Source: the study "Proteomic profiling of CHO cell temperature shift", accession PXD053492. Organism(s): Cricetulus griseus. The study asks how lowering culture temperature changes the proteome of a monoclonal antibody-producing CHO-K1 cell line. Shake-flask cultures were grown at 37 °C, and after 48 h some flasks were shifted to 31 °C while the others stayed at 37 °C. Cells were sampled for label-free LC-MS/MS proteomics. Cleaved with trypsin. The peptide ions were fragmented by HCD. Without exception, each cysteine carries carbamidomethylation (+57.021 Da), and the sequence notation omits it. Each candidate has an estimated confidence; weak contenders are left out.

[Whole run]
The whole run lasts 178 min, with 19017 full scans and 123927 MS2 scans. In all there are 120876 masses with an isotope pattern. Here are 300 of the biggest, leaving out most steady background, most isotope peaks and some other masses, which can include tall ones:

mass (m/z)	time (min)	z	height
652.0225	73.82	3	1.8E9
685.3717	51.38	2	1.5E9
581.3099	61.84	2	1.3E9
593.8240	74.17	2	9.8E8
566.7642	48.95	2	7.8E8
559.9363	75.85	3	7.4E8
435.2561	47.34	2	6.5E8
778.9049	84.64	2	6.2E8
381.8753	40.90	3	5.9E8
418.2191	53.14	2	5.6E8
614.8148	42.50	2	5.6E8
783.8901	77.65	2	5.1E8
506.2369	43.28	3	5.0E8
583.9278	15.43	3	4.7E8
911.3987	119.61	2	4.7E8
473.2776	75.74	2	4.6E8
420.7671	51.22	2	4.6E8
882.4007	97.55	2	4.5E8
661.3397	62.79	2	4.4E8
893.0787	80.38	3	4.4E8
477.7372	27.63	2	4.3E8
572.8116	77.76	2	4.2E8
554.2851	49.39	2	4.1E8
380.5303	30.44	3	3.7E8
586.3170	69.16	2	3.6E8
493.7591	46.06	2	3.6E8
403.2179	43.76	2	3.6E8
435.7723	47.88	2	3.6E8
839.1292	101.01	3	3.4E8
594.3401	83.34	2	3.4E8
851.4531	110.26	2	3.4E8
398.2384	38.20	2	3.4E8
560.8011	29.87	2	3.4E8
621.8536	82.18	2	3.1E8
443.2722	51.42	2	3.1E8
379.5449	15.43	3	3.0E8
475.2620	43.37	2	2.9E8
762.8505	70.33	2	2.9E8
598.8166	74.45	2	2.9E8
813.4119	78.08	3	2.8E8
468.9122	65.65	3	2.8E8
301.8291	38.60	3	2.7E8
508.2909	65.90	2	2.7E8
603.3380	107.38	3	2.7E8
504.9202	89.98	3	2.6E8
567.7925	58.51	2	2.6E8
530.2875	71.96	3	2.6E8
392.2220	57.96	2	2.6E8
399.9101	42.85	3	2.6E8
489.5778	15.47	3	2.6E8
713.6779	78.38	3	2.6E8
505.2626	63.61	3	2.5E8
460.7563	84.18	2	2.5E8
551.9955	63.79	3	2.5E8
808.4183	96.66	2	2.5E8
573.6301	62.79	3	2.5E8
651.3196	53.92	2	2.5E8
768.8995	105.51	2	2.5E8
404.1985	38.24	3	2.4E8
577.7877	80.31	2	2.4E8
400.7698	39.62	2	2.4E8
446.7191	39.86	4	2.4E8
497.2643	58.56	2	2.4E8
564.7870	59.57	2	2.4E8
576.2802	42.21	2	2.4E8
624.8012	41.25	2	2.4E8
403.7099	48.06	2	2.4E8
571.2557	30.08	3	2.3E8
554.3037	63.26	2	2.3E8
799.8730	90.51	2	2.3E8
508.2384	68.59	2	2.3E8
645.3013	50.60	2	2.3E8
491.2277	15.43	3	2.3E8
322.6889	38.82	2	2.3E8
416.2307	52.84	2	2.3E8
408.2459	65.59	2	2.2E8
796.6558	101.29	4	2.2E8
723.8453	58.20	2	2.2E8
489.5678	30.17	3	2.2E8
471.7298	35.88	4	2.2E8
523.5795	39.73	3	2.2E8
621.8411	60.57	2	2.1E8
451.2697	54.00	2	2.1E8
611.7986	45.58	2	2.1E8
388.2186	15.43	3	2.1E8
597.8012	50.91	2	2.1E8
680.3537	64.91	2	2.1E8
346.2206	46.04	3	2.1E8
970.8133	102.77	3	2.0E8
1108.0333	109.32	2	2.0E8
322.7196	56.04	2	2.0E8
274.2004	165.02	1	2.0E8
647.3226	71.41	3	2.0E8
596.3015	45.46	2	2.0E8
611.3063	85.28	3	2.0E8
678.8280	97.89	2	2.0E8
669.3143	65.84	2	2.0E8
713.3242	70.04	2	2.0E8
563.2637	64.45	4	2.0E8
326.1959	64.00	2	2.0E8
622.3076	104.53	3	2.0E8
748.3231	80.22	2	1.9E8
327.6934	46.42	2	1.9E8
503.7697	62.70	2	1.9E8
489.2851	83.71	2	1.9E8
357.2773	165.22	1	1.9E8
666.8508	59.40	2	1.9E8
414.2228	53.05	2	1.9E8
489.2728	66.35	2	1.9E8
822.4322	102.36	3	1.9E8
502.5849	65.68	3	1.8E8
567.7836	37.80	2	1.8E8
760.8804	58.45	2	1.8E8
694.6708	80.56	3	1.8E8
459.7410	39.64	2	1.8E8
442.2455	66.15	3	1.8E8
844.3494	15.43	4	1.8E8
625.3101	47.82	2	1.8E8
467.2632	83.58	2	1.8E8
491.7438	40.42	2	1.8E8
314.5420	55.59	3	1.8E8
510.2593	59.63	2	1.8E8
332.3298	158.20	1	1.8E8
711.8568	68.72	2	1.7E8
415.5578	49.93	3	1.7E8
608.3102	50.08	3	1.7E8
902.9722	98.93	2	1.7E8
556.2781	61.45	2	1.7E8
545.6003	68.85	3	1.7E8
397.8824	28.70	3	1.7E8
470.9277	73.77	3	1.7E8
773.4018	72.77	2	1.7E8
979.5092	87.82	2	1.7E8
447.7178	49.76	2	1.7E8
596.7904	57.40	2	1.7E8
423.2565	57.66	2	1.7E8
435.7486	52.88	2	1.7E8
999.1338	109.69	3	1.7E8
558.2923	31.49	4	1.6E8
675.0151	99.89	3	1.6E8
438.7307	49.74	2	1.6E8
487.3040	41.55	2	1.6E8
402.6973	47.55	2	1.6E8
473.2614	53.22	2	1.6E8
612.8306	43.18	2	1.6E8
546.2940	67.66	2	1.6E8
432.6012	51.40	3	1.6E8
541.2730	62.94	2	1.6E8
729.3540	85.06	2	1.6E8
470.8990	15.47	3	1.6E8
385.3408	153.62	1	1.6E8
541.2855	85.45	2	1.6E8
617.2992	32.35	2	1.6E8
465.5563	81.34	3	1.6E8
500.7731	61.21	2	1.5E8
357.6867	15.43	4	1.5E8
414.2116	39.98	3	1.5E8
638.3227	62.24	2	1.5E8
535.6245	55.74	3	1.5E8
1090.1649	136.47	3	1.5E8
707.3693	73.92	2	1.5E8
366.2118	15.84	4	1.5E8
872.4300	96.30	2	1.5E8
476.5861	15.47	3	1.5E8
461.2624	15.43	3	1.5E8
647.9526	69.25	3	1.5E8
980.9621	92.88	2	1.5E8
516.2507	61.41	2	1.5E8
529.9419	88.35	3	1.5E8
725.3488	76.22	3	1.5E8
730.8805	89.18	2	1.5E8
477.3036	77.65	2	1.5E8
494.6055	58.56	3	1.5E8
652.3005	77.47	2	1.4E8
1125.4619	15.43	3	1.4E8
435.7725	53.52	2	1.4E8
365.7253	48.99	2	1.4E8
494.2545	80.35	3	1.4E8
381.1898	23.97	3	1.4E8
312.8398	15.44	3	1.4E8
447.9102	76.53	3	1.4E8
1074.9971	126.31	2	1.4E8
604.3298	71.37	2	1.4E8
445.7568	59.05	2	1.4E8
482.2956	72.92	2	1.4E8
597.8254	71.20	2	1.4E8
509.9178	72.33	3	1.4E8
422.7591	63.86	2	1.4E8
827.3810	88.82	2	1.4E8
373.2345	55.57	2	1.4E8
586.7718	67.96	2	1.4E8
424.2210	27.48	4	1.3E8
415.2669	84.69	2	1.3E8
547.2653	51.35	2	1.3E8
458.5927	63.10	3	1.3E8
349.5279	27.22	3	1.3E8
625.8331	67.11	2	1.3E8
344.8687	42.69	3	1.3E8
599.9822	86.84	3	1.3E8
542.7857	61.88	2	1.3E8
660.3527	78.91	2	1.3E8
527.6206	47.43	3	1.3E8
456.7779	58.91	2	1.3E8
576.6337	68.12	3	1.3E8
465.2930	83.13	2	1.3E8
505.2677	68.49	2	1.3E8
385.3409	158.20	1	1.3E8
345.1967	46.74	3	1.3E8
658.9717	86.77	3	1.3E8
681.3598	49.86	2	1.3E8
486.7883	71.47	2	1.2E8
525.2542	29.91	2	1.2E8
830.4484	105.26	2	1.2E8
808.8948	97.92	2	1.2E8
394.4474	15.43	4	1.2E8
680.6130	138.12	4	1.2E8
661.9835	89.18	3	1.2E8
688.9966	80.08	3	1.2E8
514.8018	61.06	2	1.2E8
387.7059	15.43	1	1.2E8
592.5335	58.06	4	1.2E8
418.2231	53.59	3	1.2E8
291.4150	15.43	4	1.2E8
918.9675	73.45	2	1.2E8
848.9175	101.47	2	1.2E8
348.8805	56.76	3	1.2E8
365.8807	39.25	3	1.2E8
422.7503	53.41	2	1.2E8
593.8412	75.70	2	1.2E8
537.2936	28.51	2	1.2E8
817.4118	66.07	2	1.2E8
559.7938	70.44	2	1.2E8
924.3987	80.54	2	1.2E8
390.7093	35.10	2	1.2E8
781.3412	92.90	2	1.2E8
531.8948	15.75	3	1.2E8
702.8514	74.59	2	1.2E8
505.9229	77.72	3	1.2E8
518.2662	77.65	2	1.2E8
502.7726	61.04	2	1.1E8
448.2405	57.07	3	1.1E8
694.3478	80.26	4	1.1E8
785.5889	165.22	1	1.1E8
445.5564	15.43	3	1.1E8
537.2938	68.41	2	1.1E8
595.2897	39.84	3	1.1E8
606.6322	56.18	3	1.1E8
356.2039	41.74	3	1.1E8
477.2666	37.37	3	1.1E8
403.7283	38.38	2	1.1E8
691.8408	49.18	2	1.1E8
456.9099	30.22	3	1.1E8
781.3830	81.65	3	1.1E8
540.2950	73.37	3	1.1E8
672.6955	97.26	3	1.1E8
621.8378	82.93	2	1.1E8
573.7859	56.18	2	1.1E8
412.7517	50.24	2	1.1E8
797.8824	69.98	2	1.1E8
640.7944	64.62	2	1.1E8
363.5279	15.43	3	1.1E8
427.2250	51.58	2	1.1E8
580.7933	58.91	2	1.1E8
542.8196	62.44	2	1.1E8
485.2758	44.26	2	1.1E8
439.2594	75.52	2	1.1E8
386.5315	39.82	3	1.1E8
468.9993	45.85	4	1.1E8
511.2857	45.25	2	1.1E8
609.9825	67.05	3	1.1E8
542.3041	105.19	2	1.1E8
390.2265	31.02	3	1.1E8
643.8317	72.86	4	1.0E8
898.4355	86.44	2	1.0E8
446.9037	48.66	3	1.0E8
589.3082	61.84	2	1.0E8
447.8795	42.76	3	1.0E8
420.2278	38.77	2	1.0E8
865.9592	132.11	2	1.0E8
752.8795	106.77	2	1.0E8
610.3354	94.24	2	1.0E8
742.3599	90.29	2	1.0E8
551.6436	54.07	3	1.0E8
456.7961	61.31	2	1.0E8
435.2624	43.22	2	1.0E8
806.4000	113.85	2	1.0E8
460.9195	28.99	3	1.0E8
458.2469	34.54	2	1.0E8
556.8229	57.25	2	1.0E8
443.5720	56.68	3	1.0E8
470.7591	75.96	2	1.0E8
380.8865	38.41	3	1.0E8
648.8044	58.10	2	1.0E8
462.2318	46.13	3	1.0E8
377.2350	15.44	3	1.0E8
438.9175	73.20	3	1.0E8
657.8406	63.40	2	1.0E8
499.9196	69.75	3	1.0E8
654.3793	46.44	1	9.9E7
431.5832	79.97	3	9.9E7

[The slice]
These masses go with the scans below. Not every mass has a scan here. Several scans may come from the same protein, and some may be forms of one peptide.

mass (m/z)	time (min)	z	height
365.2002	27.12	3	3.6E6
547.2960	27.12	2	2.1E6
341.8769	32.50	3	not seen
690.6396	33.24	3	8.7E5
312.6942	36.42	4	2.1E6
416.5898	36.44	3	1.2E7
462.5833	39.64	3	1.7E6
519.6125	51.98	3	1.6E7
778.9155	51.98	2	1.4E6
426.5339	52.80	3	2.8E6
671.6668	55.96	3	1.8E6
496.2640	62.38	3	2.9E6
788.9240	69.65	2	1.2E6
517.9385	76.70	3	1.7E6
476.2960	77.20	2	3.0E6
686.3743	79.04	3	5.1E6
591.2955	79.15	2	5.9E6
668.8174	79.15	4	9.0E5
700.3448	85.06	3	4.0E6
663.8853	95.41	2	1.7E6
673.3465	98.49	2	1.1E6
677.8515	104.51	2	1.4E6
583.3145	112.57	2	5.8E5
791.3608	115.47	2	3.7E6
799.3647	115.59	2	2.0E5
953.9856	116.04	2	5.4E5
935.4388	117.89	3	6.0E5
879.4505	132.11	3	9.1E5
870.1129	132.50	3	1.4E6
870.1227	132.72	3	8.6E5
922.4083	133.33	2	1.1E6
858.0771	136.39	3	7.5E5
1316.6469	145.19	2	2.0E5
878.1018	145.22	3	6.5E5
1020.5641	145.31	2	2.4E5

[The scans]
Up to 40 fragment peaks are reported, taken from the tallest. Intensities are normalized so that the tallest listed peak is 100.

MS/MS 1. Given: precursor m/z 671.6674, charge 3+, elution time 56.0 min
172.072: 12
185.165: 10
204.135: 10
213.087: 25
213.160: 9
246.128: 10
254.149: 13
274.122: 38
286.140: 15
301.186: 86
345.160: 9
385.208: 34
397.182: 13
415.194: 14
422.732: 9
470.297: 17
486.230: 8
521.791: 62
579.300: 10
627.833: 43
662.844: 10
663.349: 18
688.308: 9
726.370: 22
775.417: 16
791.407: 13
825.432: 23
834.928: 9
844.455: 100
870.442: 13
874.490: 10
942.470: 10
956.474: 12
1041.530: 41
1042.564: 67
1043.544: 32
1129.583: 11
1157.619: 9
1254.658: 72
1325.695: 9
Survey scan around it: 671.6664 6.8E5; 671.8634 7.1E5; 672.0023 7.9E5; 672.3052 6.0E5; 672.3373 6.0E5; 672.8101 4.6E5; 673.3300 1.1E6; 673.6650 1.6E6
Identified fragments: 775.417 -> y6, 874.490 -> y7, 1042.564 -> y9, 521.791 -> y9++, 1157.619 -> y10, 579.300 -> y10++, 1254.658 -> y11, 627.833 -> y11++, 1325.695 -> y12, 663.349 -> y12++, 791.407 -> y16++, 834.928 -> y17++, 870.442 -> y18++, 274.122 -> b2, 345.160 -> b3, 688.308 -> b8, 246.128 -> a2, 213.087 -> int(PD)
ID: LCASGAGAAPDPAVEEIKEK [good]
Source protein: Cytosolic Fe-S cluster assembly factor NUBP1 (Nubp1, A0A061HZP1)

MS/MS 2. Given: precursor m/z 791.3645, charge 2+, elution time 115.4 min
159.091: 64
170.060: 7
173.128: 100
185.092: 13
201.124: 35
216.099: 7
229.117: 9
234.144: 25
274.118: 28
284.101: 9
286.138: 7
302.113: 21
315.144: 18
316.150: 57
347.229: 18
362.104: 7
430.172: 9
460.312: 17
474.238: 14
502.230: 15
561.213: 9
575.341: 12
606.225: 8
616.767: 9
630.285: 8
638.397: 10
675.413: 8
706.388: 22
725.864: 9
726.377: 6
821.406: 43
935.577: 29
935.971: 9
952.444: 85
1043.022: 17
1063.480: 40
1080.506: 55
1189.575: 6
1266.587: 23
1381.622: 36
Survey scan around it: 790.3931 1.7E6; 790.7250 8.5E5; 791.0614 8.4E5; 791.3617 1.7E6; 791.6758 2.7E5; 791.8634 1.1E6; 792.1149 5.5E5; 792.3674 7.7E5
Identified fragments: 234.144 -> y2, 347.229 -> y3, 460.312 -> y4, 575.341 -> y5, 706.388 -> y6, 821.406 -> y7, 952.444 -> y8, 1080.506 -> y9, 1266.587 -> y10, 1381.622 -> y11, 201.124 -> b2, 316.150 -> b3, 502.230 -> b4, 630.285 -> b5, 1063.480 -> y9-NH3, 173.128 -> a2, 474.238 -> a4, 229.117 -> int(LD), 274.118 -> int(DW-CO), 302.113 -> int(DW), 315.144 -> int(WQ), 362.104 -> int(DMD), 430.172 -> int(DWQ), 561.213 -> int(DWQM), 159.091 -> imm(W)
ID: SLDWQMDMDLLSK [firm]
Source protein: 26S proteasome non-ATPase regulatory subunit 6 (Psmd6, G3HIS0)

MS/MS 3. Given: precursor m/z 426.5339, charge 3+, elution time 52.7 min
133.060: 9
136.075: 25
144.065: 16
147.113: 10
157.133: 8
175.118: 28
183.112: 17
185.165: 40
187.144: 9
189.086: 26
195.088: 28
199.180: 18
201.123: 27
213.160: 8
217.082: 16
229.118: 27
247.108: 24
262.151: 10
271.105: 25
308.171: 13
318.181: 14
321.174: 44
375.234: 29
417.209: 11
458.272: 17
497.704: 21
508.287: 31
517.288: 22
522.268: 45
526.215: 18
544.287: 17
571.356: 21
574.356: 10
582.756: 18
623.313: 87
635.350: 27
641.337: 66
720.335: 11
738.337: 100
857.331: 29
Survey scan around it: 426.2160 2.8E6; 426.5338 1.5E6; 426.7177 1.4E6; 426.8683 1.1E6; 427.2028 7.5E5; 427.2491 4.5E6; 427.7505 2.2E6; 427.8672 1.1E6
Identified fragments: 271.105 -> y2, 497.704 -> y8++, 526.215 -> y9++, 582.756 -> y10++, 199.180 -> a2
ID: LLGHWEEAAHD [good]
Source protein: Hsc70-interacting protein (St13, A0A8C2MK02)

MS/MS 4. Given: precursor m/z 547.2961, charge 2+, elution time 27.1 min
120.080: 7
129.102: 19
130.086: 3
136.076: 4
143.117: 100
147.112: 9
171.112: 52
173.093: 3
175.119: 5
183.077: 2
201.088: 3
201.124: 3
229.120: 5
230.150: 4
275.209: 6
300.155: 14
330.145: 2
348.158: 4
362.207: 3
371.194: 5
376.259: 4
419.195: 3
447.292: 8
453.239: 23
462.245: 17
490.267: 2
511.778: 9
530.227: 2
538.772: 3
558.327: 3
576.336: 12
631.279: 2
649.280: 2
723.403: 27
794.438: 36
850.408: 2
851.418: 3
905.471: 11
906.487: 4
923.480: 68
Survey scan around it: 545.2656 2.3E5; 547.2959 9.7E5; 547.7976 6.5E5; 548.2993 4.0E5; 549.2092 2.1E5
Identified fragments: 147.112 -> y1, 275.209 -> y2, 376.259 -> y3, 447.292 -> y4, 576.336 -> y5, 723.403 -> y6, 362.207 -> y6++, 794.438 -> y7, 923.480 -> y8, 462.245 -> y8++, 511.778 -> y9++, 171.112 -> b2, 300.155 -> b3, 371.194 -> b4, 129.102 -> y1-H2O, 130.086 -> y1-NH3, 558.327 -> y5-H2O, 905.471 -> y8-H2O, 453.239 -> y8-H2O++, 143.117 -> a2, 173.093 -> int(AT), 183.077 -> int(EA-H2O), 201.088 -> int(EA), 201.124 -> int(VE-CO), 229.120 -> int(VE), 230.150 -> int(TK), 330.145 -> int(EAF-H2O), 348.158 -> int(EAF), 419.195 -> int(AFEA), 120.080 -> imm(F)
ID: AVEAFEATKK [firm]
Source protein: Sorbitol dehydrogenase (Sord, G3H0S4)

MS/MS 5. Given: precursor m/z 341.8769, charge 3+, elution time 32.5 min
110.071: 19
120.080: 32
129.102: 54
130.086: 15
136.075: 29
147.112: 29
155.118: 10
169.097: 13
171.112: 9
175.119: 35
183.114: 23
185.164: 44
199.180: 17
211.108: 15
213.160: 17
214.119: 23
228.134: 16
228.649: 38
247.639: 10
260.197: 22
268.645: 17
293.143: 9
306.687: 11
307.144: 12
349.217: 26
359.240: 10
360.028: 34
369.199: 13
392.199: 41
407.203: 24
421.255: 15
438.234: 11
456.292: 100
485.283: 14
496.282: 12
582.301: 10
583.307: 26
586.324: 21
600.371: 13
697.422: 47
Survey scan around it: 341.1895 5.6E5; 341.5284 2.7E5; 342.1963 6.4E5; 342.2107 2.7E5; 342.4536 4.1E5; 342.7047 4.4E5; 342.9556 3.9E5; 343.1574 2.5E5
Identified fragments: 147.112 -> y1, 260.197 -> y2, 600.371 -> y5, 697.422 -> y6, 349.217 -> y6++, 213.160 -> b2, 129.102 -> y1-H2O, 130.086 -> y1-NH3, 185.164 -> a2, 438.234 -> int(PPKD)
ID: IVNPPKDLK [firm]
Source protein: Cytokine-like nuclear factor N-PAC (Glyr1, A0A9J7G8F4)

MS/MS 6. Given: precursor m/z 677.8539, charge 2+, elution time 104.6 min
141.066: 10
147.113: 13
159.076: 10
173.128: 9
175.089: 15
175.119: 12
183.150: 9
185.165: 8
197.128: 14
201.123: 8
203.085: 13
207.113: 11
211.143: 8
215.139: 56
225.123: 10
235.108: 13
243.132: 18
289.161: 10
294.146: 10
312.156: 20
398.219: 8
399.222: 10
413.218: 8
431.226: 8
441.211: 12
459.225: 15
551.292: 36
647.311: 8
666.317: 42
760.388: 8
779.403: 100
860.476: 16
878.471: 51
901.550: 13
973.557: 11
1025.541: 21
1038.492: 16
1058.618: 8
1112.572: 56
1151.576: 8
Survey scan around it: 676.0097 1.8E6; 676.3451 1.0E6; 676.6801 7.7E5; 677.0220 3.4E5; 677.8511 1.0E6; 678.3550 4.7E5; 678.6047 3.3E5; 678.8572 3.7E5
Identified fragments: 175.119 -> y1, 289.161 -> y2, 551.292 -> y4, 666.317 -> y5, 779.403 -> y6, 878.471 -> y7, 1025.541 -> y8, 1112.572 -> y9, 243.132 -> b2, 431.226 -> y7-NH3++, 225.123 -> b2-H2O, 312.156 -> b3-H2O, 459.225 -> b4-H2O, 215.139 -> a2, 173.128 -> int(LS-CO), 201.123 -> int(LS), 207.113 -> int(SF-CO), 235.108 -> int(SF)
ID: ELSFVLDYVNR [firm]
Source protein: WD repeat-containing protein 75 (H671_2g7111, A0A061ID83)

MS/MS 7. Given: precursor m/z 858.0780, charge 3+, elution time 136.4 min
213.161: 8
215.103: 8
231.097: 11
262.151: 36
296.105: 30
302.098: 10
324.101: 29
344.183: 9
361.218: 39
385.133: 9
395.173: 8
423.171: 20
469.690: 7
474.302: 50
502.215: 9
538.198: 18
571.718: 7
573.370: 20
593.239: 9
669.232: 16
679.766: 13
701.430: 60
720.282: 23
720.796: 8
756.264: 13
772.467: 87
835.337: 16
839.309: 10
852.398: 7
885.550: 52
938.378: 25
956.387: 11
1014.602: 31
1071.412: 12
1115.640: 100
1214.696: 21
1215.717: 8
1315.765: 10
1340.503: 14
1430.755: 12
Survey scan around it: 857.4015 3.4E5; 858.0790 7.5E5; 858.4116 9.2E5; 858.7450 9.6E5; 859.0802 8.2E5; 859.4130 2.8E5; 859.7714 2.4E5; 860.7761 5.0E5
Identified fragments: 262.151 -> y2, 361.218 -> y3, 474.302 -> y4, 573.370 -> y5, 701.430 -> y6, 772.467 -> y7, 885.550 -> y8, 1014.602 -> y9, 1115.640 -> y10, 1214.696 -> y11, 1315.765 -> y12, 324.101 -> b2, 423.171 -> b3, 538.198 -> b4, 669.232 -> b5, 756.264 -> b6, 956.387 -> b8, 1071.412 -> b9, 839.309 -> b7-H2O, 938.378 -> b8-H2O, 1340.503 -> b12-H2O, 296.105 -> a2, 395.173 -> a3, 852.398 -> p-NH3+++, 213.161 -> int(VI), 215.103 -> int(VD), 231.097 -> int(TE), 302.098 -> int(DAD), 344.183 -> int(TEL)
ID: CYVDMSTVDADTVTELAQVIVSR [firm]
Source protein: a variant or close relative of Cytokine-like nuclear factor N-PAC (Glyr1, A0A9J7G8F4)

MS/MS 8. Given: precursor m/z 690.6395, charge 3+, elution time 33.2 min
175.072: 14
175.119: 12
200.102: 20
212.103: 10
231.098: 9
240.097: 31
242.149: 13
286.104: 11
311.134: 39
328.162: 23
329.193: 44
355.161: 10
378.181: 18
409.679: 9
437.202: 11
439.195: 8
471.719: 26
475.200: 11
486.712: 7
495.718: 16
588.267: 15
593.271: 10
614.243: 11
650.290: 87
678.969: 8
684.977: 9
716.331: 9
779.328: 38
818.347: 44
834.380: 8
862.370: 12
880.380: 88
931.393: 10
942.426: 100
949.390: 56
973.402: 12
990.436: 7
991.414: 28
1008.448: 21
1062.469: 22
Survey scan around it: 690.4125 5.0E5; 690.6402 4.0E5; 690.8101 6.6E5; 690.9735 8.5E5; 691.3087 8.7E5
Identified fragments: 378.181 -> y3, 593.271 -> y5, 650.290 -> y6, 779.328 -> y7, 880.380 -> y8, 1008.448 -> y9, 175.072 -> b2, 818.347 -> b7, 409.679 -> b7++, 949.390 -> b8, 475.200 -> b8++, 1062.469 -> b9, 862.370 -> y8-H2O, 990.436 -> y9-H2O, 991.414 -> y9-NH3, 495.718 -> y9-H2O++, 286.104 -> b3-H2O, 931.393 -> b8-H2O, 684.977 -> p-NH3+++, 231.098 -> int(TE), 242.149 -> int(LQ)
ID: SSEEKQEMLQTEGSQCAK [firm]
Source protein: V-type proton ATPase subunit H (Atp6v1h, A0A8C2QKF5)

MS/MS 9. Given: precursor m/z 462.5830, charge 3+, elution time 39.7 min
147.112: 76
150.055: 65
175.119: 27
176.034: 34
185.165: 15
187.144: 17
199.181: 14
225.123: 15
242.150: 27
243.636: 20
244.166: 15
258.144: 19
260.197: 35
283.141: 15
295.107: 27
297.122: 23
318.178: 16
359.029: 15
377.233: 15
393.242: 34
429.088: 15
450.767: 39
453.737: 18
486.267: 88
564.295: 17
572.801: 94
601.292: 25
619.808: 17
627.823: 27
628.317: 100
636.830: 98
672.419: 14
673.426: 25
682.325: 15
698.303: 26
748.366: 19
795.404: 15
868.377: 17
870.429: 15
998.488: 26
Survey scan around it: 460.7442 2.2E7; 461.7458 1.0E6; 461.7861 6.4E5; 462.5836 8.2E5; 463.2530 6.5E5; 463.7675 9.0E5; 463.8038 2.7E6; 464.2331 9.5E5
Identified fragments: 147.112 -> y1, 450.767 -> y7++, 572.801 -> y9++, 636.830 -> y10++, 242.150 -> b2, 998.488 -> b8, 258.144 -> y2-NH3, 627.823 -> y10-H2O++, 628.317 -> y10-NH3++, 225.123 -> b2-NH3
ID: IQEDNRLELQK [firm]
Source protein: Splicing factor Cactin (A0A8C2MZZ2)

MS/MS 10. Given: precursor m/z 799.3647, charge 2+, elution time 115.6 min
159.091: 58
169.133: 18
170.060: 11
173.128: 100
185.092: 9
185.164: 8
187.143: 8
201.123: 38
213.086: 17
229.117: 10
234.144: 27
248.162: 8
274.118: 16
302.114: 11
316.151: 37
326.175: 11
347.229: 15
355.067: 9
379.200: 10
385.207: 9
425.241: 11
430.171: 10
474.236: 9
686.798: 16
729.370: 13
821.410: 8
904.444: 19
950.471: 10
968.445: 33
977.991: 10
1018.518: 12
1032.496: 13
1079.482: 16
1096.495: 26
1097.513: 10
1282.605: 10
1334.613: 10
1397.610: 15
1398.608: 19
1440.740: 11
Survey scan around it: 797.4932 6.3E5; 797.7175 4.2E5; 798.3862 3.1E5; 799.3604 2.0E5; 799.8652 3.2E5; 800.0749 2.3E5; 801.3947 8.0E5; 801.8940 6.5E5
Against scan 2, the neutral mass is about 16.00 Da heavier. Recurring here: scan 2's b2, b3, y2, y3 and y7. Shifted by that mass: scan 2's y8 to 968.445, y9 to 1096.495, y11 to 1397.610.
Identified fragments: 234.144 -> y2, 347.229 -> y3, 821.410 -> y7, 968.445 -> y8, 1096.495 -> y9, 1397.610 -> y11, 201.123 -> b2, 316.151 -> b3, 904.444 -> y8-CH4SO, 1079.482 -> y9-NH3, 173.128 -> a2, 229.117 -> int(LD), 274.118 -> int(DW-CO), 302.114 -> int(DW), 430.171 -> int(DWQ), 159.091 -> imm(W), 1398.608 -> y11 isotope
ID: SLDWQM(+15.99)DMDLLSK [good]
Source protein: 26S proteasome non-ATPase regulatory subunit 6 (Psmd6, G3HIS0)

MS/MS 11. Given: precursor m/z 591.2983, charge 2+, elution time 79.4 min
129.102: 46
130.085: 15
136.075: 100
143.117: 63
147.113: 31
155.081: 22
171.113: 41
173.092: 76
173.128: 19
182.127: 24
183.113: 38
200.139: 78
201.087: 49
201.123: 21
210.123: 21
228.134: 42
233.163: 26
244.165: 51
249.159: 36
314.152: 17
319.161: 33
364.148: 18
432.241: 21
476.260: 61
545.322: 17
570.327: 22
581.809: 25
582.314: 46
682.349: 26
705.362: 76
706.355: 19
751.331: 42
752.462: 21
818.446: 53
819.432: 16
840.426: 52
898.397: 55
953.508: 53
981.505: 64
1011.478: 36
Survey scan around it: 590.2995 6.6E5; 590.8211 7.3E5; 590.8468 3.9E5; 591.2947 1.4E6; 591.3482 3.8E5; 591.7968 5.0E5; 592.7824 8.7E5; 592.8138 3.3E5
Identified fragments: 147.113 -> y1, 319.161 -> y3, 432.241 -> y4, 545.322 -> y5, 705.362 -> y6, 818.446 -> y7, 981.505 -> y8, 201.087 -> b2, 364.148 -> b3, 129.102 -> y1-H2O, 130.085 -> y1-NH3, 173.092 -> a2, 136.075 -> imm(Y)
ID: AEYLCLIGDK [firm]
Source protein: 26S proteasome non-ATPase regulatory subunit 6 (Psmd6, G3HIS0)

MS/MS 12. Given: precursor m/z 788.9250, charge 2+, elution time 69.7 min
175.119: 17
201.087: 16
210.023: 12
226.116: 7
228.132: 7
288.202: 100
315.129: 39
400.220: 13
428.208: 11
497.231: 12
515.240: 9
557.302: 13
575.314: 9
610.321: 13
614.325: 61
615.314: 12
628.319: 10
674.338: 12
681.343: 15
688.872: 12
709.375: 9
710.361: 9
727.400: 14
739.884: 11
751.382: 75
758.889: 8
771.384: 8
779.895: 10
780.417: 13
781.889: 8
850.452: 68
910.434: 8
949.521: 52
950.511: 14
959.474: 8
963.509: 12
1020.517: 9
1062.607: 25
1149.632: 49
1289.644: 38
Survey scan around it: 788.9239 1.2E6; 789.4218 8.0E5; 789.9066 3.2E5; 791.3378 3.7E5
Identified fragments: 175.119 -> y1, 288.202 -> y2, 557.302 -> y5, 614.325 -> y6, 751.382 -> y7, 850.452 -> y8, 949.521 -> y9, 1062.607 -> y10, 1149.632 -> y11, 575.314 -> y11++, 201.087 -> b2, 315.129 -> b3, 428.208 -> b4, 515.240 -> b5, 628.319 -> b6, 727.400 -> b7, 963.509 -> b9, 1289.644 -> b13, 497.231 -> b5-H2O, 610.321 -> b6-H2O, 709.375 -> b7-H2O, 710.361 -> b7-NH3, 400.220 -> a4, 780.417 -> p-NH3++, 228.132 -> int(NL)
ID: AENLSLVVHGPGDIR [firm]
Source protein: Sorbitol dehydrogenase (Sord, G3H0S4)

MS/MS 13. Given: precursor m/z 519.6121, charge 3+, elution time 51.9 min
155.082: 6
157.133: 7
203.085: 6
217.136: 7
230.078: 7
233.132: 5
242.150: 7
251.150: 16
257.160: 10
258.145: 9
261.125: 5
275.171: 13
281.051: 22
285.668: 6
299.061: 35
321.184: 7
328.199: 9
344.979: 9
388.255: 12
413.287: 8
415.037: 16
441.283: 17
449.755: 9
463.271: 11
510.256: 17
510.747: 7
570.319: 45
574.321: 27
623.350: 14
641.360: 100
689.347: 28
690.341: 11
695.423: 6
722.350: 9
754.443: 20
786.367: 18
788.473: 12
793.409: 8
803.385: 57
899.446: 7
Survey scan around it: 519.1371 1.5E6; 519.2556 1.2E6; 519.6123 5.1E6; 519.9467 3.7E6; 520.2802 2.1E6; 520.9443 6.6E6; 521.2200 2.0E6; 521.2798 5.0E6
Identified fragments: 275.171 -> y2, 388.255 -> y3, 574.321 -> y5, 689.347 -> y6, 803.385 -> y7, 257.160 -> b3, 328.199 -> b4, 441.283 -> b5, 570.319 -> b6, 285.668 -> b6++, 641.360 -> b7, 321.184 -> b7++, 754.443 -> b8, 258.145 -> y2-NH3, 786.367 -> y7-NH3, 899.446 -> y8-NH3, 623.350 -> b7-H2O, 413.287 -> a5, 230.078 -> int(ND), 242.150 -> int(LQ)
ID: KGAAIEALNDGELQK [firm]
Source protein: Hsc70-interacting protein (St13, A0A8C2MK02)

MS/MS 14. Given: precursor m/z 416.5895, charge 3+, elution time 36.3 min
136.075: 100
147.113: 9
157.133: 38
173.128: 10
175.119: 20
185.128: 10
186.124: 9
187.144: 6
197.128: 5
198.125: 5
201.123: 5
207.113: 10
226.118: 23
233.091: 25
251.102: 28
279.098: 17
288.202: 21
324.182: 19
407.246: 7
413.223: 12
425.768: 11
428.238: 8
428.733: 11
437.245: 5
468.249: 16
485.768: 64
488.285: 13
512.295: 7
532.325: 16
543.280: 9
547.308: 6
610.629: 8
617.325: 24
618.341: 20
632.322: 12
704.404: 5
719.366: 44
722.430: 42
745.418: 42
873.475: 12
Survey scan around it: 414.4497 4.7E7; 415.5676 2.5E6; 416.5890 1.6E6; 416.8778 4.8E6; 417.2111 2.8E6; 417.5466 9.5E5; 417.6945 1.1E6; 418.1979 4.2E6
Identified fragments: 175.119 -> y1, 413.223 -> y3, 207.113 -> y3++, 512.295 -> y4, 722.430 -> y6, 425.768 -> y7++, 532.325 -> y9++, 185.128 -> b2, 157.133 -> a2
ID: ALNVKPLVTHR [firm]
Source protein: Sorbitol dehydrogenase (Sord, G3H0S4)
Probable second peptide in the scan: YDPQKEAELR, 3+, precursor 416.88. Ions: 279.098 -> b2, 288.202 -> y2, 488.285 -> y4, 617.325 -> y5, 745.418 -> y6, 873.475 -> y7

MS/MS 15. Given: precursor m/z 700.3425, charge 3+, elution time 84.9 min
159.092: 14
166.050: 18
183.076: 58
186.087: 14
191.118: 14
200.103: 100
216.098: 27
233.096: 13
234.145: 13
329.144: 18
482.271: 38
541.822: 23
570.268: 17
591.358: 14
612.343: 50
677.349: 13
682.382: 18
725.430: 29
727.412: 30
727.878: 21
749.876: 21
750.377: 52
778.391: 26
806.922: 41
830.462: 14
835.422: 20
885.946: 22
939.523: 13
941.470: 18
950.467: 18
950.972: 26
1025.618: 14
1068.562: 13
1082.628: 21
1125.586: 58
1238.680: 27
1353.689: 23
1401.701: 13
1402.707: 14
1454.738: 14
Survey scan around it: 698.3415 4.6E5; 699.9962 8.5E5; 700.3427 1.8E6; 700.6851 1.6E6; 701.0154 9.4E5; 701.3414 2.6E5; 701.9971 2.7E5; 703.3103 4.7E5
Identified fragments: 234.145 -> y2, 612.343 -> y5, 725.430 -> y6, 939.523 -> y8, 1068.562 -> y9, 1125.586 -> y10, 1238.680 -> y11, 1353.689 -> y12, 677.349 -> y12++, 1454.738 -> y13, 727.878 -> y13++, 778.391 -> y14++, 835.422 -> y15++, 885.946 -> y16++, 950.467 -> y17++, 200.103 -> b2, 329.144 -> b3, 941.470 -> y17-H2O++, 183.076 -> b2-NH3, 216.098 -> int(TN), 950.972 -> y17++ isotope
ID: AQETNTTDLGEDVIHQLSK [firm]
Source protein: WD repeat-containing protein 75 (H671_2g7111, A0A061ID83)

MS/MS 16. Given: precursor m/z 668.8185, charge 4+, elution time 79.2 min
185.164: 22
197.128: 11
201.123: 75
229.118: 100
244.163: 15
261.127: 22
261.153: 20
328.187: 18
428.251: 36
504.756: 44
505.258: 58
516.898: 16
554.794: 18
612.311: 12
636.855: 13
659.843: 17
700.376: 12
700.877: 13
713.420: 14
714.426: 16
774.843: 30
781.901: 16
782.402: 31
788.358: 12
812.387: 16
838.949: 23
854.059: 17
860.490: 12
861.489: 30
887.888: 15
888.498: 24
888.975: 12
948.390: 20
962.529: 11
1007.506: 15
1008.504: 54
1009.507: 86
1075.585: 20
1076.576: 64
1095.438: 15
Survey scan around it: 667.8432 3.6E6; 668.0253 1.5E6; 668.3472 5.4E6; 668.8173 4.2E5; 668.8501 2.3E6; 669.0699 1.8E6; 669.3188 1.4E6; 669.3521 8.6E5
Identified fragments: 261.153 -> y2, 788.358 -> y7, 948.390 -> y8, 1095.438 -> y9, 774.843 -> y14++, 516.898 -> y14+++
ID: LGSTIEHISVSPAGDLFCTSHSDNK [tentative]
Source protein: WD repeat-containing protein 75 (H671_2g7111, A0A061ID83), if the peptide is right
Probable second peptide in the scan: IM(+15.99)NTFSVVPSPK, 2+, precursor 668.35. Ions: 261.127 -> b2, 428.251 -> y4, 713.420 -> y7, 860.490 -> y8, 1075.585 -> y10

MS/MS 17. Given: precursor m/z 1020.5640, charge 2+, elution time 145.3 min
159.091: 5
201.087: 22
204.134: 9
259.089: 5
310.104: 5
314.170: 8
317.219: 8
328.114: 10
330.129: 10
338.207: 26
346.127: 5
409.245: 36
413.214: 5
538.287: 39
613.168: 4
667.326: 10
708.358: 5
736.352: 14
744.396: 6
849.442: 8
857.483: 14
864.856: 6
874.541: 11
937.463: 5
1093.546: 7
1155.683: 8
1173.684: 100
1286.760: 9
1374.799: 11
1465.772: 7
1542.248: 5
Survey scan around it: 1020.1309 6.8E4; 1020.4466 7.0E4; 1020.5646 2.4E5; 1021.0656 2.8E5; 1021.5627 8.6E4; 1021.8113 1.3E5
Identified fragments: 204.134 -> y2, 317.219 -> y3, 874.541 -> y8, 1173.684 -> y11, 1286.760 -> y12, 338.207 -> b3, 409.245 -> b4, 538.287 -> b5, 667.326 -> b6, 1155.683 -> y11-H2O, 736.352 -> b7-H2O, 849.442 -> b8-H2O, 201.087 -> int(AE), 314.170 -> int(LAE), 328.114 -> int(EES-H2O), 330.129 -> int(AEE), 346.127 -> int(EES)
ID: (-17.03)-QLLAEESLPTTPFSLILGK [firm]
Source protein: WD repeat-containing protein 75 (H671_2g7111, A0A061ID83)

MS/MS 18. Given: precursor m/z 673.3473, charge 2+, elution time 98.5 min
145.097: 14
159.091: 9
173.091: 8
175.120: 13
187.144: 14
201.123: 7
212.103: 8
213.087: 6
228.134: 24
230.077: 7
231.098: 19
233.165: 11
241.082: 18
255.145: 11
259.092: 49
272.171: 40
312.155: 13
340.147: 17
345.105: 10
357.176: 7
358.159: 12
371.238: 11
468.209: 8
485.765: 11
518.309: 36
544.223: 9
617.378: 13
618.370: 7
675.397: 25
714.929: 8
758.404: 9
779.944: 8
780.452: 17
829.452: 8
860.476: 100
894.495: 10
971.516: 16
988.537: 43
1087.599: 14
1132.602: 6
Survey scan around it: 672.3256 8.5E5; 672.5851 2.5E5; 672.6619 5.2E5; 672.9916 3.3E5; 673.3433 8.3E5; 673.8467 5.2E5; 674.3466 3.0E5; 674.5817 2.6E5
Identified fragments: 175.120 -> y1, 272.171 -> y2, 371.238 -> y3, 518.309 -> y4, 617.378 -> y5, 860.476 -> y7, 988.537 -> y8, 1087.599 -> y9, 259.092 -> b2, 358.159 -> b3, 255.145 -> y2-NH3, 971.516 -> y8-NH3, 241.082 -> b2-H2O, 340.147 -> b3-H2O, 468.209 -> b4-H2O, 231.098 -> a2, 228.134 -> int(VQ), 357.176 -> int(EVQ), 159.091 -> imm(W)
ID: EEVQWGVFVPR [firm]
Source protein: WD repeat-containing protein 75 (H671_2g7111, A0A061ID83)

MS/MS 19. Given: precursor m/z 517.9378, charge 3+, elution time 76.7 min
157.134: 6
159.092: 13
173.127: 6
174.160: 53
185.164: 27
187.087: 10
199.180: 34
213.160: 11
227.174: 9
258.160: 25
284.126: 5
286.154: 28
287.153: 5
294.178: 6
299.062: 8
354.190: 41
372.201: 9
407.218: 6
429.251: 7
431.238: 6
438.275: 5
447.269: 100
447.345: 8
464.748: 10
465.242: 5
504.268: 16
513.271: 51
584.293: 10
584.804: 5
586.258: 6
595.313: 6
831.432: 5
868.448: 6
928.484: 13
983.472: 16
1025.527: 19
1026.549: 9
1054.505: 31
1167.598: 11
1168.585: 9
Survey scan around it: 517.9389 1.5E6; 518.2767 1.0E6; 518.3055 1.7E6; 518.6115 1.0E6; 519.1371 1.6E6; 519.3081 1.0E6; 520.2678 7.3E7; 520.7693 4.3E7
Identified fragments: 438.275 -> y3, 868.448 -> y7, 983.472 -> y8, 1054.505 -> y9, 1167.598 -> y10, 584.293 -> y10++, 286.154 -> b2, 258.160 -> a2, 159.092 -> imm(W)
ID: VWVLADDSDIYKK [firm]
Source protein: WD repeat-containing protein 75 (H671_2g7111, A0A061ID83)

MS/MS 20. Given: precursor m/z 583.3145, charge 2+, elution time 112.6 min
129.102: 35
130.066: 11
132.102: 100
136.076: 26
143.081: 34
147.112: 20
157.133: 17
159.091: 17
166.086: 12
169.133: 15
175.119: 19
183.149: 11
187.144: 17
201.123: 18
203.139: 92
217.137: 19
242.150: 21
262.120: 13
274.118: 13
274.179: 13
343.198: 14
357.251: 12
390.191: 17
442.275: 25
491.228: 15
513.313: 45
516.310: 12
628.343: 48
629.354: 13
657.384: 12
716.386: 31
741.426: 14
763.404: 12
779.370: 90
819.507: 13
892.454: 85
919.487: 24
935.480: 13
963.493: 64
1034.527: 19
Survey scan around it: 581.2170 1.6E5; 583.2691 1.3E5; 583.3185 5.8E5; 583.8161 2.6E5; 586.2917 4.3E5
Identified fragments: 132.102 -> y1, 203.139 -> y2, 274.179 -> y3, 343.198 -> b3, 779.370 -> b6, 390.191 -> b6++, 892.454 -> b7, 963.493 -> b8, 1034.527 -> b9, 143.081 -> int(AA), 274.118 -> int(SW), 136.076 -> imm(Y), 159.091 -> imm(W)
ID: KVDYSWLAAL [firm]
Source protein: WD repeat-containing protein 75 (H671_2g7111, A0A061ID83)

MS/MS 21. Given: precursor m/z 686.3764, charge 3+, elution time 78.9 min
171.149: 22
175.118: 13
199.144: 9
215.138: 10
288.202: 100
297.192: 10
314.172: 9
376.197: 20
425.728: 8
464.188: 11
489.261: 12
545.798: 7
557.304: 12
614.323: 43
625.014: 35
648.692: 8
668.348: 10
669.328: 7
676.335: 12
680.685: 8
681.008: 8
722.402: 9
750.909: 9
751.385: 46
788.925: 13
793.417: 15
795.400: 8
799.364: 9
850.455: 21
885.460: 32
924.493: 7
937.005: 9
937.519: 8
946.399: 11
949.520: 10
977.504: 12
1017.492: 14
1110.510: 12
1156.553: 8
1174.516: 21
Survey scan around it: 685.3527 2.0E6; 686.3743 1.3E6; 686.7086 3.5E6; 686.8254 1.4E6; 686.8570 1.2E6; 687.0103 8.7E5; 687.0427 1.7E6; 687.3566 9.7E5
Relative to scan 12, this peptide measures about 480.27 Da heavier. The peaks in common include scan 12's y1, y2, y5, y6, y7, y8 and y9. Shifted by that mass: scan 12's b3 to 795.400 (b8 here).
Identified fragments: 175.118 -> y1, 288.202 -> y2, 557.304 -> y5, 614.323 -> y6, 751.385 -> y7, 376.197 -> y7++, 850.455 -> y8, 425.728 -> y8++, 949.520 -> y9, 788.925 -> y15++, 625.014 -> y18+++, 648.692 -> y19+++, 795.400 -> b8, 722.402 -> b14++, 750.909 -> b15++, 885.460 -> b18++, 977.504 -> b10-H2O, 489.261 -> b10-H2O++, 545.798 -> b11-H2O++, 297.192 -> int(PAK)
ID: (+42.01)-AAPAKAENLSLVVHGPGDIR [firm]
Source protein: Sorbitol dehydrogenase (Sord, G3H0S4)
Probable second peptide in the scan: VVDLM(+15.99)AYMASKE, 2+, precursor 686.83. Ions: 199.144 -> b2, 314.172 -> b3, 799.364 -> y7, 946.399 -> y8, 1174.516 -> y10

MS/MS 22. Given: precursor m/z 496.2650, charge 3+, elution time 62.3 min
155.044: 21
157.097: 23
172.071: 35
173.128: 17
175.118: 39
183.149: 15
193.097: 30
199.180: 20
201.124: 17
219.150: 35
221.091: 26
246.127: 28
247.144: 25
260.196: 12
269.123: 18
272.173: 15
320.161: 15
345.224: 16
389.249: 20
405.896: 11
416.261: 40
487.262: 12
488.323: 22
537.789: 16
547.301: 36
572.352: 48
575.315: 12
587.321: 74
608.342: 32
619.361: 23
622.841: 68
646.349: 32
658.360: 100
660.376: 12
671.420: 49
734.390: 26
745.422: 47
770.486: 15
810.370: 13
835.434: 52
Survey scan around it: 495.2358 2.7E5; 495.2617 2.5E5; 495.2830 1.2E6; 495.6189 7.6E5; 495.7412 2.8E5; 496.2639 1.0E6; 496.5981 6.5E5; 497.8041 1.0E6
Identified fragments: 175.118 -> y1, 345.224 -> y3, 416.261 -> y4, 547.301 -> y5, 537.789 -> y9++, 587.321 -> y10++, 622.841 -> y11++, 658.360 -> y12++, 172.071 -> b2, 155.044 -> b2-NH3, 810.370 -> b8-NH3
ID: GNAAVREELMAAVR [firm]
Source protein: 26S proteasome non-ATPase regulatory subunit 6 (Psmd6, G3HIS0)

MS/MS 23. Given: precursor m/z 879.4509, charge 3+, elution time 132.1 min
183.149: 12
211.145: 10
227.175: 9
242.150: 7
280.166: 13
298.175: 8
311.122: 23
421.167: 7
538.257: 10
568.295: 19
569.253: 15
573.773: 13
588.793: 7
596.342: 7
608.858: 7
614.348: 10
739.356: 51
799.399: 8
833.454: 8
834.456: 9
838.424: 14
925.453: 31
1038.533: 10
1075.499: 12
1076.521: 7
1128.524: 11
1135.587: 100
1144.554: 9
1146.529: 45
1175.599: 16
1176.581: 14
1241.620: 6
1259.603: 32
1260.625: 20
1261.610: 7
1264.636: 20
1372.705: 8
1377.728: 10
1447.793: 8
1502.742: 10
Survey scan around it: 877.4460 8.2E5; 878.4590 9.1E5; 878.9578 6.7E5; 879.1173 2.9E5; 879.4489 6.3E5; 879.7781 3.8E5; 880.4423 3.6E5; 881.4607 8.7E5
Identified fragments: 569.253 -> y4, 739.356 -> y6, 838.424 -> y7, 925.453 -> y8, 1038.533 -> y9, 1135.587 -> y10, 568.295 -> y10++, 1264.636 -> y11, 1377.728 -> y12, 211.145 -> b2, 1075.499 -> b10, 1146.529 -> b11, 1259.603 -> b12, 1372.705 -> b13, 1128.524 -> b11-H2O, 1241.620 -> b12-H2O, 183.149 -> a2, 298.175 -> a3, 227.175 -> int(LI), 242.150 -> int(GAL)
ID: LPDSVTFEEGALIEPLSVGIYACR [good]
Source protein: Sorbitol dehydrogenase (Sord, G3H0S4)

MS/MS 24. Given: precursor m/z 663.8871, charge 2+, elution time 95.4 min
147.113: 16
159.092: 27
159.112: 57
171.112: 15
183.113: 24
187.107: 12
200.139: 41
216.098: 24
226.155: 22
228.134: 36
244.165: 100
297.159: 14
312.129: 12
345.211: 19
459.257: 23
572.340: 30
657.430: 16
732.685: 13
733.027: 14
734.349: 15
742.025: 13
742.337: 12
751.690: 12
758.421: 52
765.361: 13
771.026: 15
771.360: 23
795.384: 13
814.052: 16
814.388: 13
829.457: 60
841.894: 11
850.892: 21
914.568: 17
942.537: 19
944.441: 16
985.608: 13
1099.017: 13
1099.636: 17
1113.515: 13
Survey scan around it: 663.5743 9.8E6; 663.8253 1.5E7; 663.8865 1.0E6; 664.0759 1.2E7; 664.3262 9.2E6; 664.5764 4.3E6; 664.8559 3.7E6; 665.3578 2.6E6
Identified fragments: 147.113 -> y1, 657.430 -> y6, 914.568 -> y9, 985.608 -> y10, 1099.636 -> y11, 228.134 -> b2, 200.139 -> a2
ID: NLNASAVIQGLVK [good]
Source protein: WD repeat-containing protein 75 (H671_2g7111, A0A061ID83)

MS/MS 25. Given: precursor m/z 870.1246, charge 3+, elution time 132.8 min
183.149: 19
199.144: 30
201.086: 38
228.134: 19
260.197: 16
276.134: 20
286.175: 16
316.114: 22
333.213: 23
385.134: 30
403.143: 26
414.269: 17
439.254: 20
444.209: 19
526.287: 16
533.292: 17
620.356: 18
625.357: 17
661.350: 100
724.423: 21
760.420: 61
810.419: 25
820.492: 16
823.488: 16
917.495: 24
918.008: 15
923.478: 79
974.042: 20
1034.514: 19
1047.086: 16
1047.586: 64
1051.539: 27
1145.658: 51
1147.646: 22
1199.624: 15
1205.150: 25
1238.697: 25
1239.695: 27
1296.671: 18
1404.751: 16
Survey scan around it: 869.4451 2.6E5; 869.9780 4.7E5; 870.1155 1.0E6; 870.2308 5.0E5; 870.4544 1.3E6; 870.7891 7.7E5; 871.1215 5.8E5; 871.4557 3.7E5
Identified fragments: 333.213 -> y3, 820.492 -> y7, 1145.658 -> y10, 1047.086 -> y18++, 201.086 -> b2, 316.114 -> b3, 403.143 -> b4, 414.269 -> y4-H2O, 385.134 -> b4-H2O, 286.175 -> int(VSV)
ID: AEDSIFLTISKEEPDIFQLVSVK [good]
Source protein: WD repeat-containing protein 75 (H671_2g7111, A0A061ID83)

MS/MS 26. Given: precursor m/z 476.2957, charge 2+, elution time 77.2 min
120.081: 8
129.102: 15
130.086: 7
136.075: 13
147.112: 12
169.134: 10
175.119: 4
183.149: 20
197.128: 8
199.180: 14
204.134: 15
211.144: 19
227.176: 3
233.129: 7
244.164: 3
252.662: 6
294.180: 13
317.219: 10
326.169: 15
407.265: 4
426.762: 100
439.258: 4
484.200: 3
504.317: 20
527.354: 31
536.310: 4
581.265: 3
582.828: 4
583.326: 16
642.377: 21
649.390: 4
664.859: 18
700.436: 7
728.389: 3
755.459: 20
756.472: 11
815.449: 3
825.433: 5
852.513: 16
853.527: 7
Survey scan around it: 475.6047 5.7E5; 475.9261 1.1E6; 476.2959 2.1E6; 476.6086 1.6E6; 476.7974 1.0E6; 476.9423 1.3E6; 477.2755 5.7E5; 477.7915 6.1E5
Identified fragments: 147.112 -> y1, 204.134 -> y2, 317.219 -> y3, 527.354 -> y5, 642.377 -> y6, 755.459 -> y7, 852.513 -> y8, 426.762 -> y8++, 197.128 -> b2, 129.102 -> y1-H2O, 130.086 -> y1-NH3, 169.134 -> a2, 183.149 -> int(PL-CO), 211.144 -> int(PL), 326.169 -> int(PLD), 536.310 -> int(PLDPL), 649.390 -> int(PLDPLI)
ID: VPLDPLIGK [firm]
Source protein: Cytosolic Fe-S cluster assembly factor NUBP1 (Nubp1, A0A061HZP1)
Probable second peptide in the scan: LLEEKDPVPLFK, 3+, precursor 476.61. Ions: 227.176 -> b2, 294.180 -> y2, 407.265 -> y3, 504.317 -> y4, 700.436 -> y6, 825.433 -> b7

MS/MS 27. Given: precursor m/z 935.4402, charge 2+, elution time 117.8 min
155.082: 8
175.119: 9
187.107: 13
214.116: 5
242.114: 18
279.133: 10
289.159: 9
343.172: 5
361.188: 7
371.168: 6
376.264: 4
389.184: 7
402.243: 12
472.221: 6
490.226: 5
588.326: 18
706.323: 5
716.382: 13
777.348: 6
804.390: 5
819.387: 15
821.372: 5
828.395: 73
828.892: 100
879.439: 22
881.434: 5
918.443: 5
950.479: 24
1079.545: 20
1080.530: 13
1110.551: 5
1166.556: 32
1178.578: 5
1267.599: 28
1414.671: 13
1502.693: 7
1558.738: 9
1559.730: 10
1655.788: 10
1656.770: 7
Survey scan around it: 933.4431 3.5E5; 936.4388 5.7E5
Identified fragments: 175.119 -> y1, 289.159 -> y2, 402.243 -> y3, 588.326 -> y4, 716.382 -> y5, 879.439 -> y6, 950.479 -> y7, 1079.545 -> y8, 1166.556 -> y9, 1267.599 -> y10, 1414.671 -> y11, 1558.738 -> y13, 1655.788 -> y14, 828.395 -> y14++, 819.387 -> y14-H2O++, 187.107 -> a2, 155.082 -> int(PG), 242.114 -> int(PGS), 389.184 -> int(PGSF), 490.226 -> int(PGSFT), 828.892 -> y14++ isotope, 1559.730 -> y13 isotope
ID: DVPGSFTSEAYQWLNR [firm]
Source protein: WD repeat-containing protein 75 (H671_2g7111, A0A061ID83)

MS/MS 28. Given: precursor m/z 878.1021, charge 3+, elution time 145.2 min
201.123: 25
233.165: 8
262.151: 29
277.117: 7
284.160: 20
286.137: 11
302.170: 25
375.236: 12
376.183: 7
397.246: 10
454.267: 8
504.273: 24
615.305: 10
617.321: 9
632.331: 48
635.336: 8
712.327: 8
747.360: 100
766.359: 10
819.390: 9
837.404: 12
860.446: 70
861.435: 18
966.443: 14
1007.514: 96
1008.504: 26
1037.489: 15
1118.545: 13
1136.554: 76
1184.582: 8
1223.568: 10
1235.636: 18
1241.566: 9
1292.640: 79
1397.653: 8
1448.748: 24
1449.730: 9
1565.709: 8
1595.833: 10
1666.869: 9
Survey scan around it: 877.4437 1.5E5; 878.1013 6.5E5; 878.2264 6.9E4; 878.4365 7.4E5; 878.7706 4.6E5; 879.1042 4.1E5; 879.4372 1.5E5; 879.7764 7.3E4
Identified fragments: 262.151 -> y2, 375.236 -> y3, 504.273 -> y4, 632.331 -> y5, 747.360 -> y6, 860.446 -> y7, 1007.514 -> y8, 1136.554 -> y9, 1235.636 -> y10, 1292.640 -> y11, 1448.748 -> y13, 1595.833 -> y14, 1666.869 -> y15, 201.123 -> b2, 302.170 -> b3, 635.336 -> b6, 837.404 -> b8, 966.443 -> b9, 1037.489 -> b10, 1184.582 -> b11, 1241.566 -> b12, 1397.653 -> b14, 615.305 -> y5-NH3, 1118.545 -> y9-H2O, 284.160 -> b3-H2O, 397.246 -> b4-H2O, 454.267 -> b5-H2O, 617.321 -> b6-H2O, 1223.568 -> b12-H2O, 277.117 -> int(EF), 286.137 -> int(GVE), 376.183 -> int(VEF)
ID: SLTLGYMAEAFGVGVEFIDQELSR [firm]
Source protein: 26S proteasome non-ATPase regulatory subunit 6 (Psmd6, G3HIS0)

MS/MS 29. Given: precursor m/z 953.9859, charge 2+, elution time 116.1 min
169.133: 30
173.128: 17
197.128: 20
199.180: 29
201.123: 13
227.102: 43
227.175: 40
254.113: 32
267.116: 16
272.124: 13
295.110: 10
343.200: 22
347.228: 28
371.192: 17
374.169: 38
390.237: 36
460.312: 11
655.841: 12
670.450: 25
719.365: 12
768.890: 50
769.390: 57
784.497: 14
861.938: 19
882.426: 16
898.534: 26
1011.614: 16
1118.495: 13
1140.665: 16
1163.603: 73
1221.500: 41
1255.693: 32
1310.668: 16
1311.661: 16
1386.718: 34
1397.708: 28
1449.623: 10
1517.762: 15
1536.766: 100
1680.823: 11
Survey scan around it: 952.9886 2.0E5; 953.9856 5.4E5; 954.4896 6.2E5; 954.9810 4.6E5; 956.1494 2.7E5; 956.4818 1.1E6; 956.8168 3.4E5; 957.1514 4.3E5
Identified fragments: nothing assigned
ID: unidentified

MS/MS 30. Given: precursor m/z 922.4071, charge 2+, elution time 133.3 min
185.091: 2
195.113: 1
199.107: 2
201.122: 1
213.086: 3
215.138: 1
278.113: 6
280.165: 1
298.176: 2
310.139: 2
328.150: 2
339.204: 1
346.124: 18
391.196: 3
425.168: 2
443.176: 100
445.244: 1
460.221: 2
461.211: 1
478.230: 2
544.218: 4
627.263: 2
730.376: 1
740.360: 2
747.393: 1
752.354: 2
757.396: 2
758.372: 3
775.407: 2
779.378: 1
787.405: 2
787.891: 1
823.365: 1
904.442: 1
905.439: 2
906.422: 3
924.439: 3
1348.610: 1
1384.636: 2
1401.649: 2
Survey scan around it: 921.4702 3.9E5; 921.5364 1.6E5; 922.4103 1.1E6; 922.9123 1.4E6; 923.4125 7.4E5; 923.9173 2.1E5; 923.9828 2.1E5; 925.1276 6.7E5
Identified fragments: 346.124 -> y3, 443.176 -> y4, 544.218 -> y5, 278.113 -> b2, 391.196 -> b3, 478.230 -> b4, 1401.649 -> b12, 425.168 -> y4-H2O, 460.221 -> b4-H2O, 758.372 -> b7-NH3, 905.439 -> b8-NH3, 1384.636 -> b12-NH3, 185.091 -> int(SP), 195.113 -> int(PP), 199.107 -> int(TP), 201.122 -> int(LS), 213.086 -> int(PD), 280.165 -> int(LSP-H2O), 298.176 -> int(LSP), 310.139 -> int(PPD), 445.244 -> int(PSIF)
ID: YNLSPSIFFCATPPDD [good]
Source protein: Sorbitol dehydrogenase (Sord, G3H0S4)

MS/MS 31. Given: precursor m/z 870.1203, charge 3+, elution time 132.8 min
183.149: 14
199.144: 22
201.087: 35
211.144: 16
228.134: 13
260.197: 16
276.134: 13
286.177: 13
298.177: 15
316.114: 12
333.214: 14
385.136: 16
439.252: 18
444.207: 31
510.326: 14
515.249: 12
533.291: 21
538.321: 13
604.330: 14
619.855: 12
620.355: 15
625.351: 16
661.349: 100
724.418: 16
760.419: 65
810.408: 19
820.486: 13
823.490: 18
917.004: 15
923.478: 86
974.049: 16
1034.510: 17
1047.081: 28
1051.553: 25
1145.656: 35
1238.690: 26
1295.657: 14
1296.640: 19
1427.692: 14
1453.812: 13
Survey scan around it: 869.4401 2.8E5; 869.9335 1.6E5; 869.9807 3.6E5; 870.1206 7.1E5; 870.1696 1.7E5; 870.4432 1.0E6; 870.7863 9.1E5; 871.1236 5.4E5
Same precursor as scan 25 and at about the same time. The peaks in common include that scan's b2, b3, y3, y7, y10 and y18++.
Identified fragments: 333.214 -> y3, 820.486 -> y7, 1145.656 -> y10, 917.004 -> y16++, 1047.081 -> y18++, 201.087 -> b2, 316.114 -> b3, 385.136 -> b4-H2O
ID: AEDSIFLTISKEEPDIFQLVSVK [good]
Source protein: WD repeat-containing protein 75 (H671_2g7111, A0A061ID83)
Probable second peptide in the scan: VVSPIIDVINMDNFQYVGASADLK, 3+, precursor 870.12. Ions: 199.144 -> b2, 260.197 -> y2, 286.177 -> b3, 533.291 -> y5, 604.330 -> y6, 661.349 -> y7, 760.419 -> y8, 823.490 -> b8, 923.478 -> y9

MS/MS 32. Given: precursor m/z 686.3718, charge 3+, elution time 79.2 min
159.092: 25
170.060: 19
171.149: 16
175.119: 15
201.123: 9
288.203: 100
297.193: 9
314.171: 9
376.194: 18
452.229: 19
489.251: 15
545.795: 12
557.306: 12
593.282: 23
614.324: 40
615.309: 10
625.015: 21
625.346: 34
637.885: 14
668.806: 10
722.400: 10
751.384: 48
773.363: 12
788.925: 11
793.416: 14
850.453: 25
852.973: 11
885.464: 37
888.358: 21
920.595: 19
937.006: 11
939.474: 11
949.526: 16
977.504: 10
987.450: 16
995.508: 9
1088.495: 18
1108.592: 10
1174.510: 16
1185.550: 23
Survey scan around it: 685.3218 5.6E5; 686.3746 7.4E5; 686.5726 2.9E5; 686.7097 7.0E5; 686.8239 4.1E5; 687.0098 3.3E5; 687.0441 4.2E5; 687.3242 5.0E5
Same precursor as scan 21 and at about the same time. The peaks in common include that scan's y5, y6, y7, y7++, y8, y9, y15++ and y18+++.
Identified fragments: 175.119 -> y1, 288.203 -> y2, 557.306 -> y5, 614.324 -> y6, 751.384 -> y7, 376.194 -> y7++, 850.453 -> y8, 949.526 -> y9, 788.925 -> y15++, 852.973 -> y16++, 625.015 -> y18+++, 995.508 -> b10, 1108.592 -> b11, 722.400 -> b14++, 885.464 -> b18++, 977.504 -> b10-H2O, 489.251 -> b10-H2O++, 545.795 -> b11-H2O++, 201.123 -> int(LS), 297.193 -> int(PAK), 625.346 -> y18+++ isotope
ID: (+42.01)-AAPAKAENLSLVVHGPGDIR [firm]
Source protein: Sorbitol dehydrogenase (Sord, G3H0S4)

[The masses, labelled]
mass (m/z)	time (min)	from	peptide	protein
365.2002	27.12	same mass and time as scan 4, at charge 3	AVEAFEATKK	Sord
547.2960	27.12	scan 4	AVEAFEATKK	Sord
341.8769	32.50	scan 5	IVNPPKDLK	Glyr1
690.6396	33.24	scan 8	SSEEKQEMLQTEGSQCAK	Atp6v1h
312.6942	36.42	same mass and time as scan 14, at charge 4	ALNVKPLVTHR	Sord
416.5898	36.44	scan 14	ALNVKPLVTHR	Sord
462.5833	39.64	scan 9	IQEDNRLELQK	Splicing factor Cactin (A0A8C2MZZ2)
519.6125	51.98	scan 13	KGAAIEALNDGELQK	St13
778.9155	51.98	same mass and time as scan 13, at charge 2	KGAAIEALNDGELQK	St13
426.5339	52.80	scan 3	LLGHWEEAAHD	St13
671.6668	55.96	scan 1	LCASGAGAAPDPAVEEIKEK	Nubp1
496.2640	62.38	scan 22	GNAAVREELMAAVR	Psmd6
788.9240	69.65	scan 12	AENLSLVVHGPGDIR	Sord
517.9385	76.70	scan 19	VWVLADDSDIYKK	WD repeat-containing protein 75 (A0A061ID83)
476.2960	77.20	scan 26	VPLDPLIGK	Nubp1
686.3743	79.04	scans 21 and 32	(+42.01)-AAPAKAENLSLVVHGPGDIR	Sord
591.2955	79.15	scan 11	AEYLCLIGDK	Psmd6
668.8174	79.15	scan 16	LGSTIEHISVSPAGDLFCTSHSDNK (uncertain)	WD repeat-containing protein 75 (A0A061ID83), if the peptide is right
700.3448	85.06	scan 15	AQETNTTDLGEDVIHQLSK	WD repeat-containing protein 75 (A0A061ID83)
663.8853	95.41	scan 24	NLNASAVIQGLVK	WD repeat-containing protein 75 (A0A061ID83)
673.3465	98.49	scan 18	EEVQWGVFVPR	WD repeat-containing protein 75 (A0A061ID83)
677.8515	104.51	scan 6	ELSFVLDYVNR	WD repeat-containing protein 75 (A0A061ID83)
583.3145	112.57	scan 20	KVDYSWLAAL	WD repeat-containing protein 75 (A0A061ID83)
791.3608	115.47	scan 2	SLDWQMDMDLLSK	Psmd6
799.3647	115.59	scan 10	SLDWQM(+15.99)DMDLLSK	Psmd6
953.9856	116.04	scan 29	no label	-
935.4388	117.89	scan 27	DVPGSFTSEAYQWLNR	WD repeat-containing protein 75 (A0A061ID83)
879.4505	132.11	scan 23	LPDSVTFEEGALIEPLSVGIYACR	Sord
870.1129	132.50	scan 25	AEDSIFLTISKEEPDIFQLVSVK	WD repeat-containing protein 75 (A0A061ID83)
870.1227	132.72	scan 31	AEDSIFLTISKEEPDIFQLVSVK	WD repeat-containing protein 75 (A0A061ID83)
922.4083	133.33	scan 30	YNLSPSIFFCATPPDD	Sord
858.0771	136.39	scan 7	CYVDMSTVDADTVTELAQVIVSR	a variant or close relative of Glyr1
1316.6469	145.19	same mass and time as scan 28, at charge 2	SLTLGYMAEAFGVGVEFIDQELSR	Psmd6
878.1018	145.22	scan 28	SLTLGYMAEAFGVGVEFIDQELSR	Psmd6
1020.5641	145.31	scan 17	(-17.03)-QLLAEESLPTTPFSLILGK	WD repeat-containing protein 75 (A0A061ID83)

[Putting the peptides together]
- Scans 1 and 26: 2 peptides of Cytosolic Fe-S cluster assembly factor NUBP1 (Nubp1, A0A061HZP1). These scans cover residues 30-49 and 267-275 of its 323 residues.
- Scans 2, 10, 11, 22 and 28: 4 peptides of 26S proteasome non-ATPase regulatory subunit 6 (Psmd6, G3HIS0). These scans cover residues 33-46, 60-72, 108-117 and 313-336 of its 389 residues.
- Scans 3 and 13: 2 peptides of Hsc70-interacting protein (St13, A0A8C2MK02). These scans cover residues 117-131 and 193-203 of its 368 residues.
- Scans 4, 12, 14, 21, 23, 30 and 32: 6 peptides of Sorbitol dehydrogenase (Sord, G3H0S4). These scans cover residues 2-21, 111-126, 143-166, 315-325 and 331-340 of its 357 residues.
- Scans 5 and 7: 2 peptides of Cytokine-like nuclear factor N-PAC (Glyr1, A0A9J7G8F4) or of its close relatives.
- Scans 6, 15, 17, 18, 19, 20, 24, 25, 27 and 31: 9 peptides of WD repeat-containing protein 75 (H671_2g7111, A0A061ID83). These scans cover residues 110-132, 145-155, 319-331, 471-483, 632-658, 688-706, 797-815 and 826-835 of its 835 residues. Scan 16 may belong here too.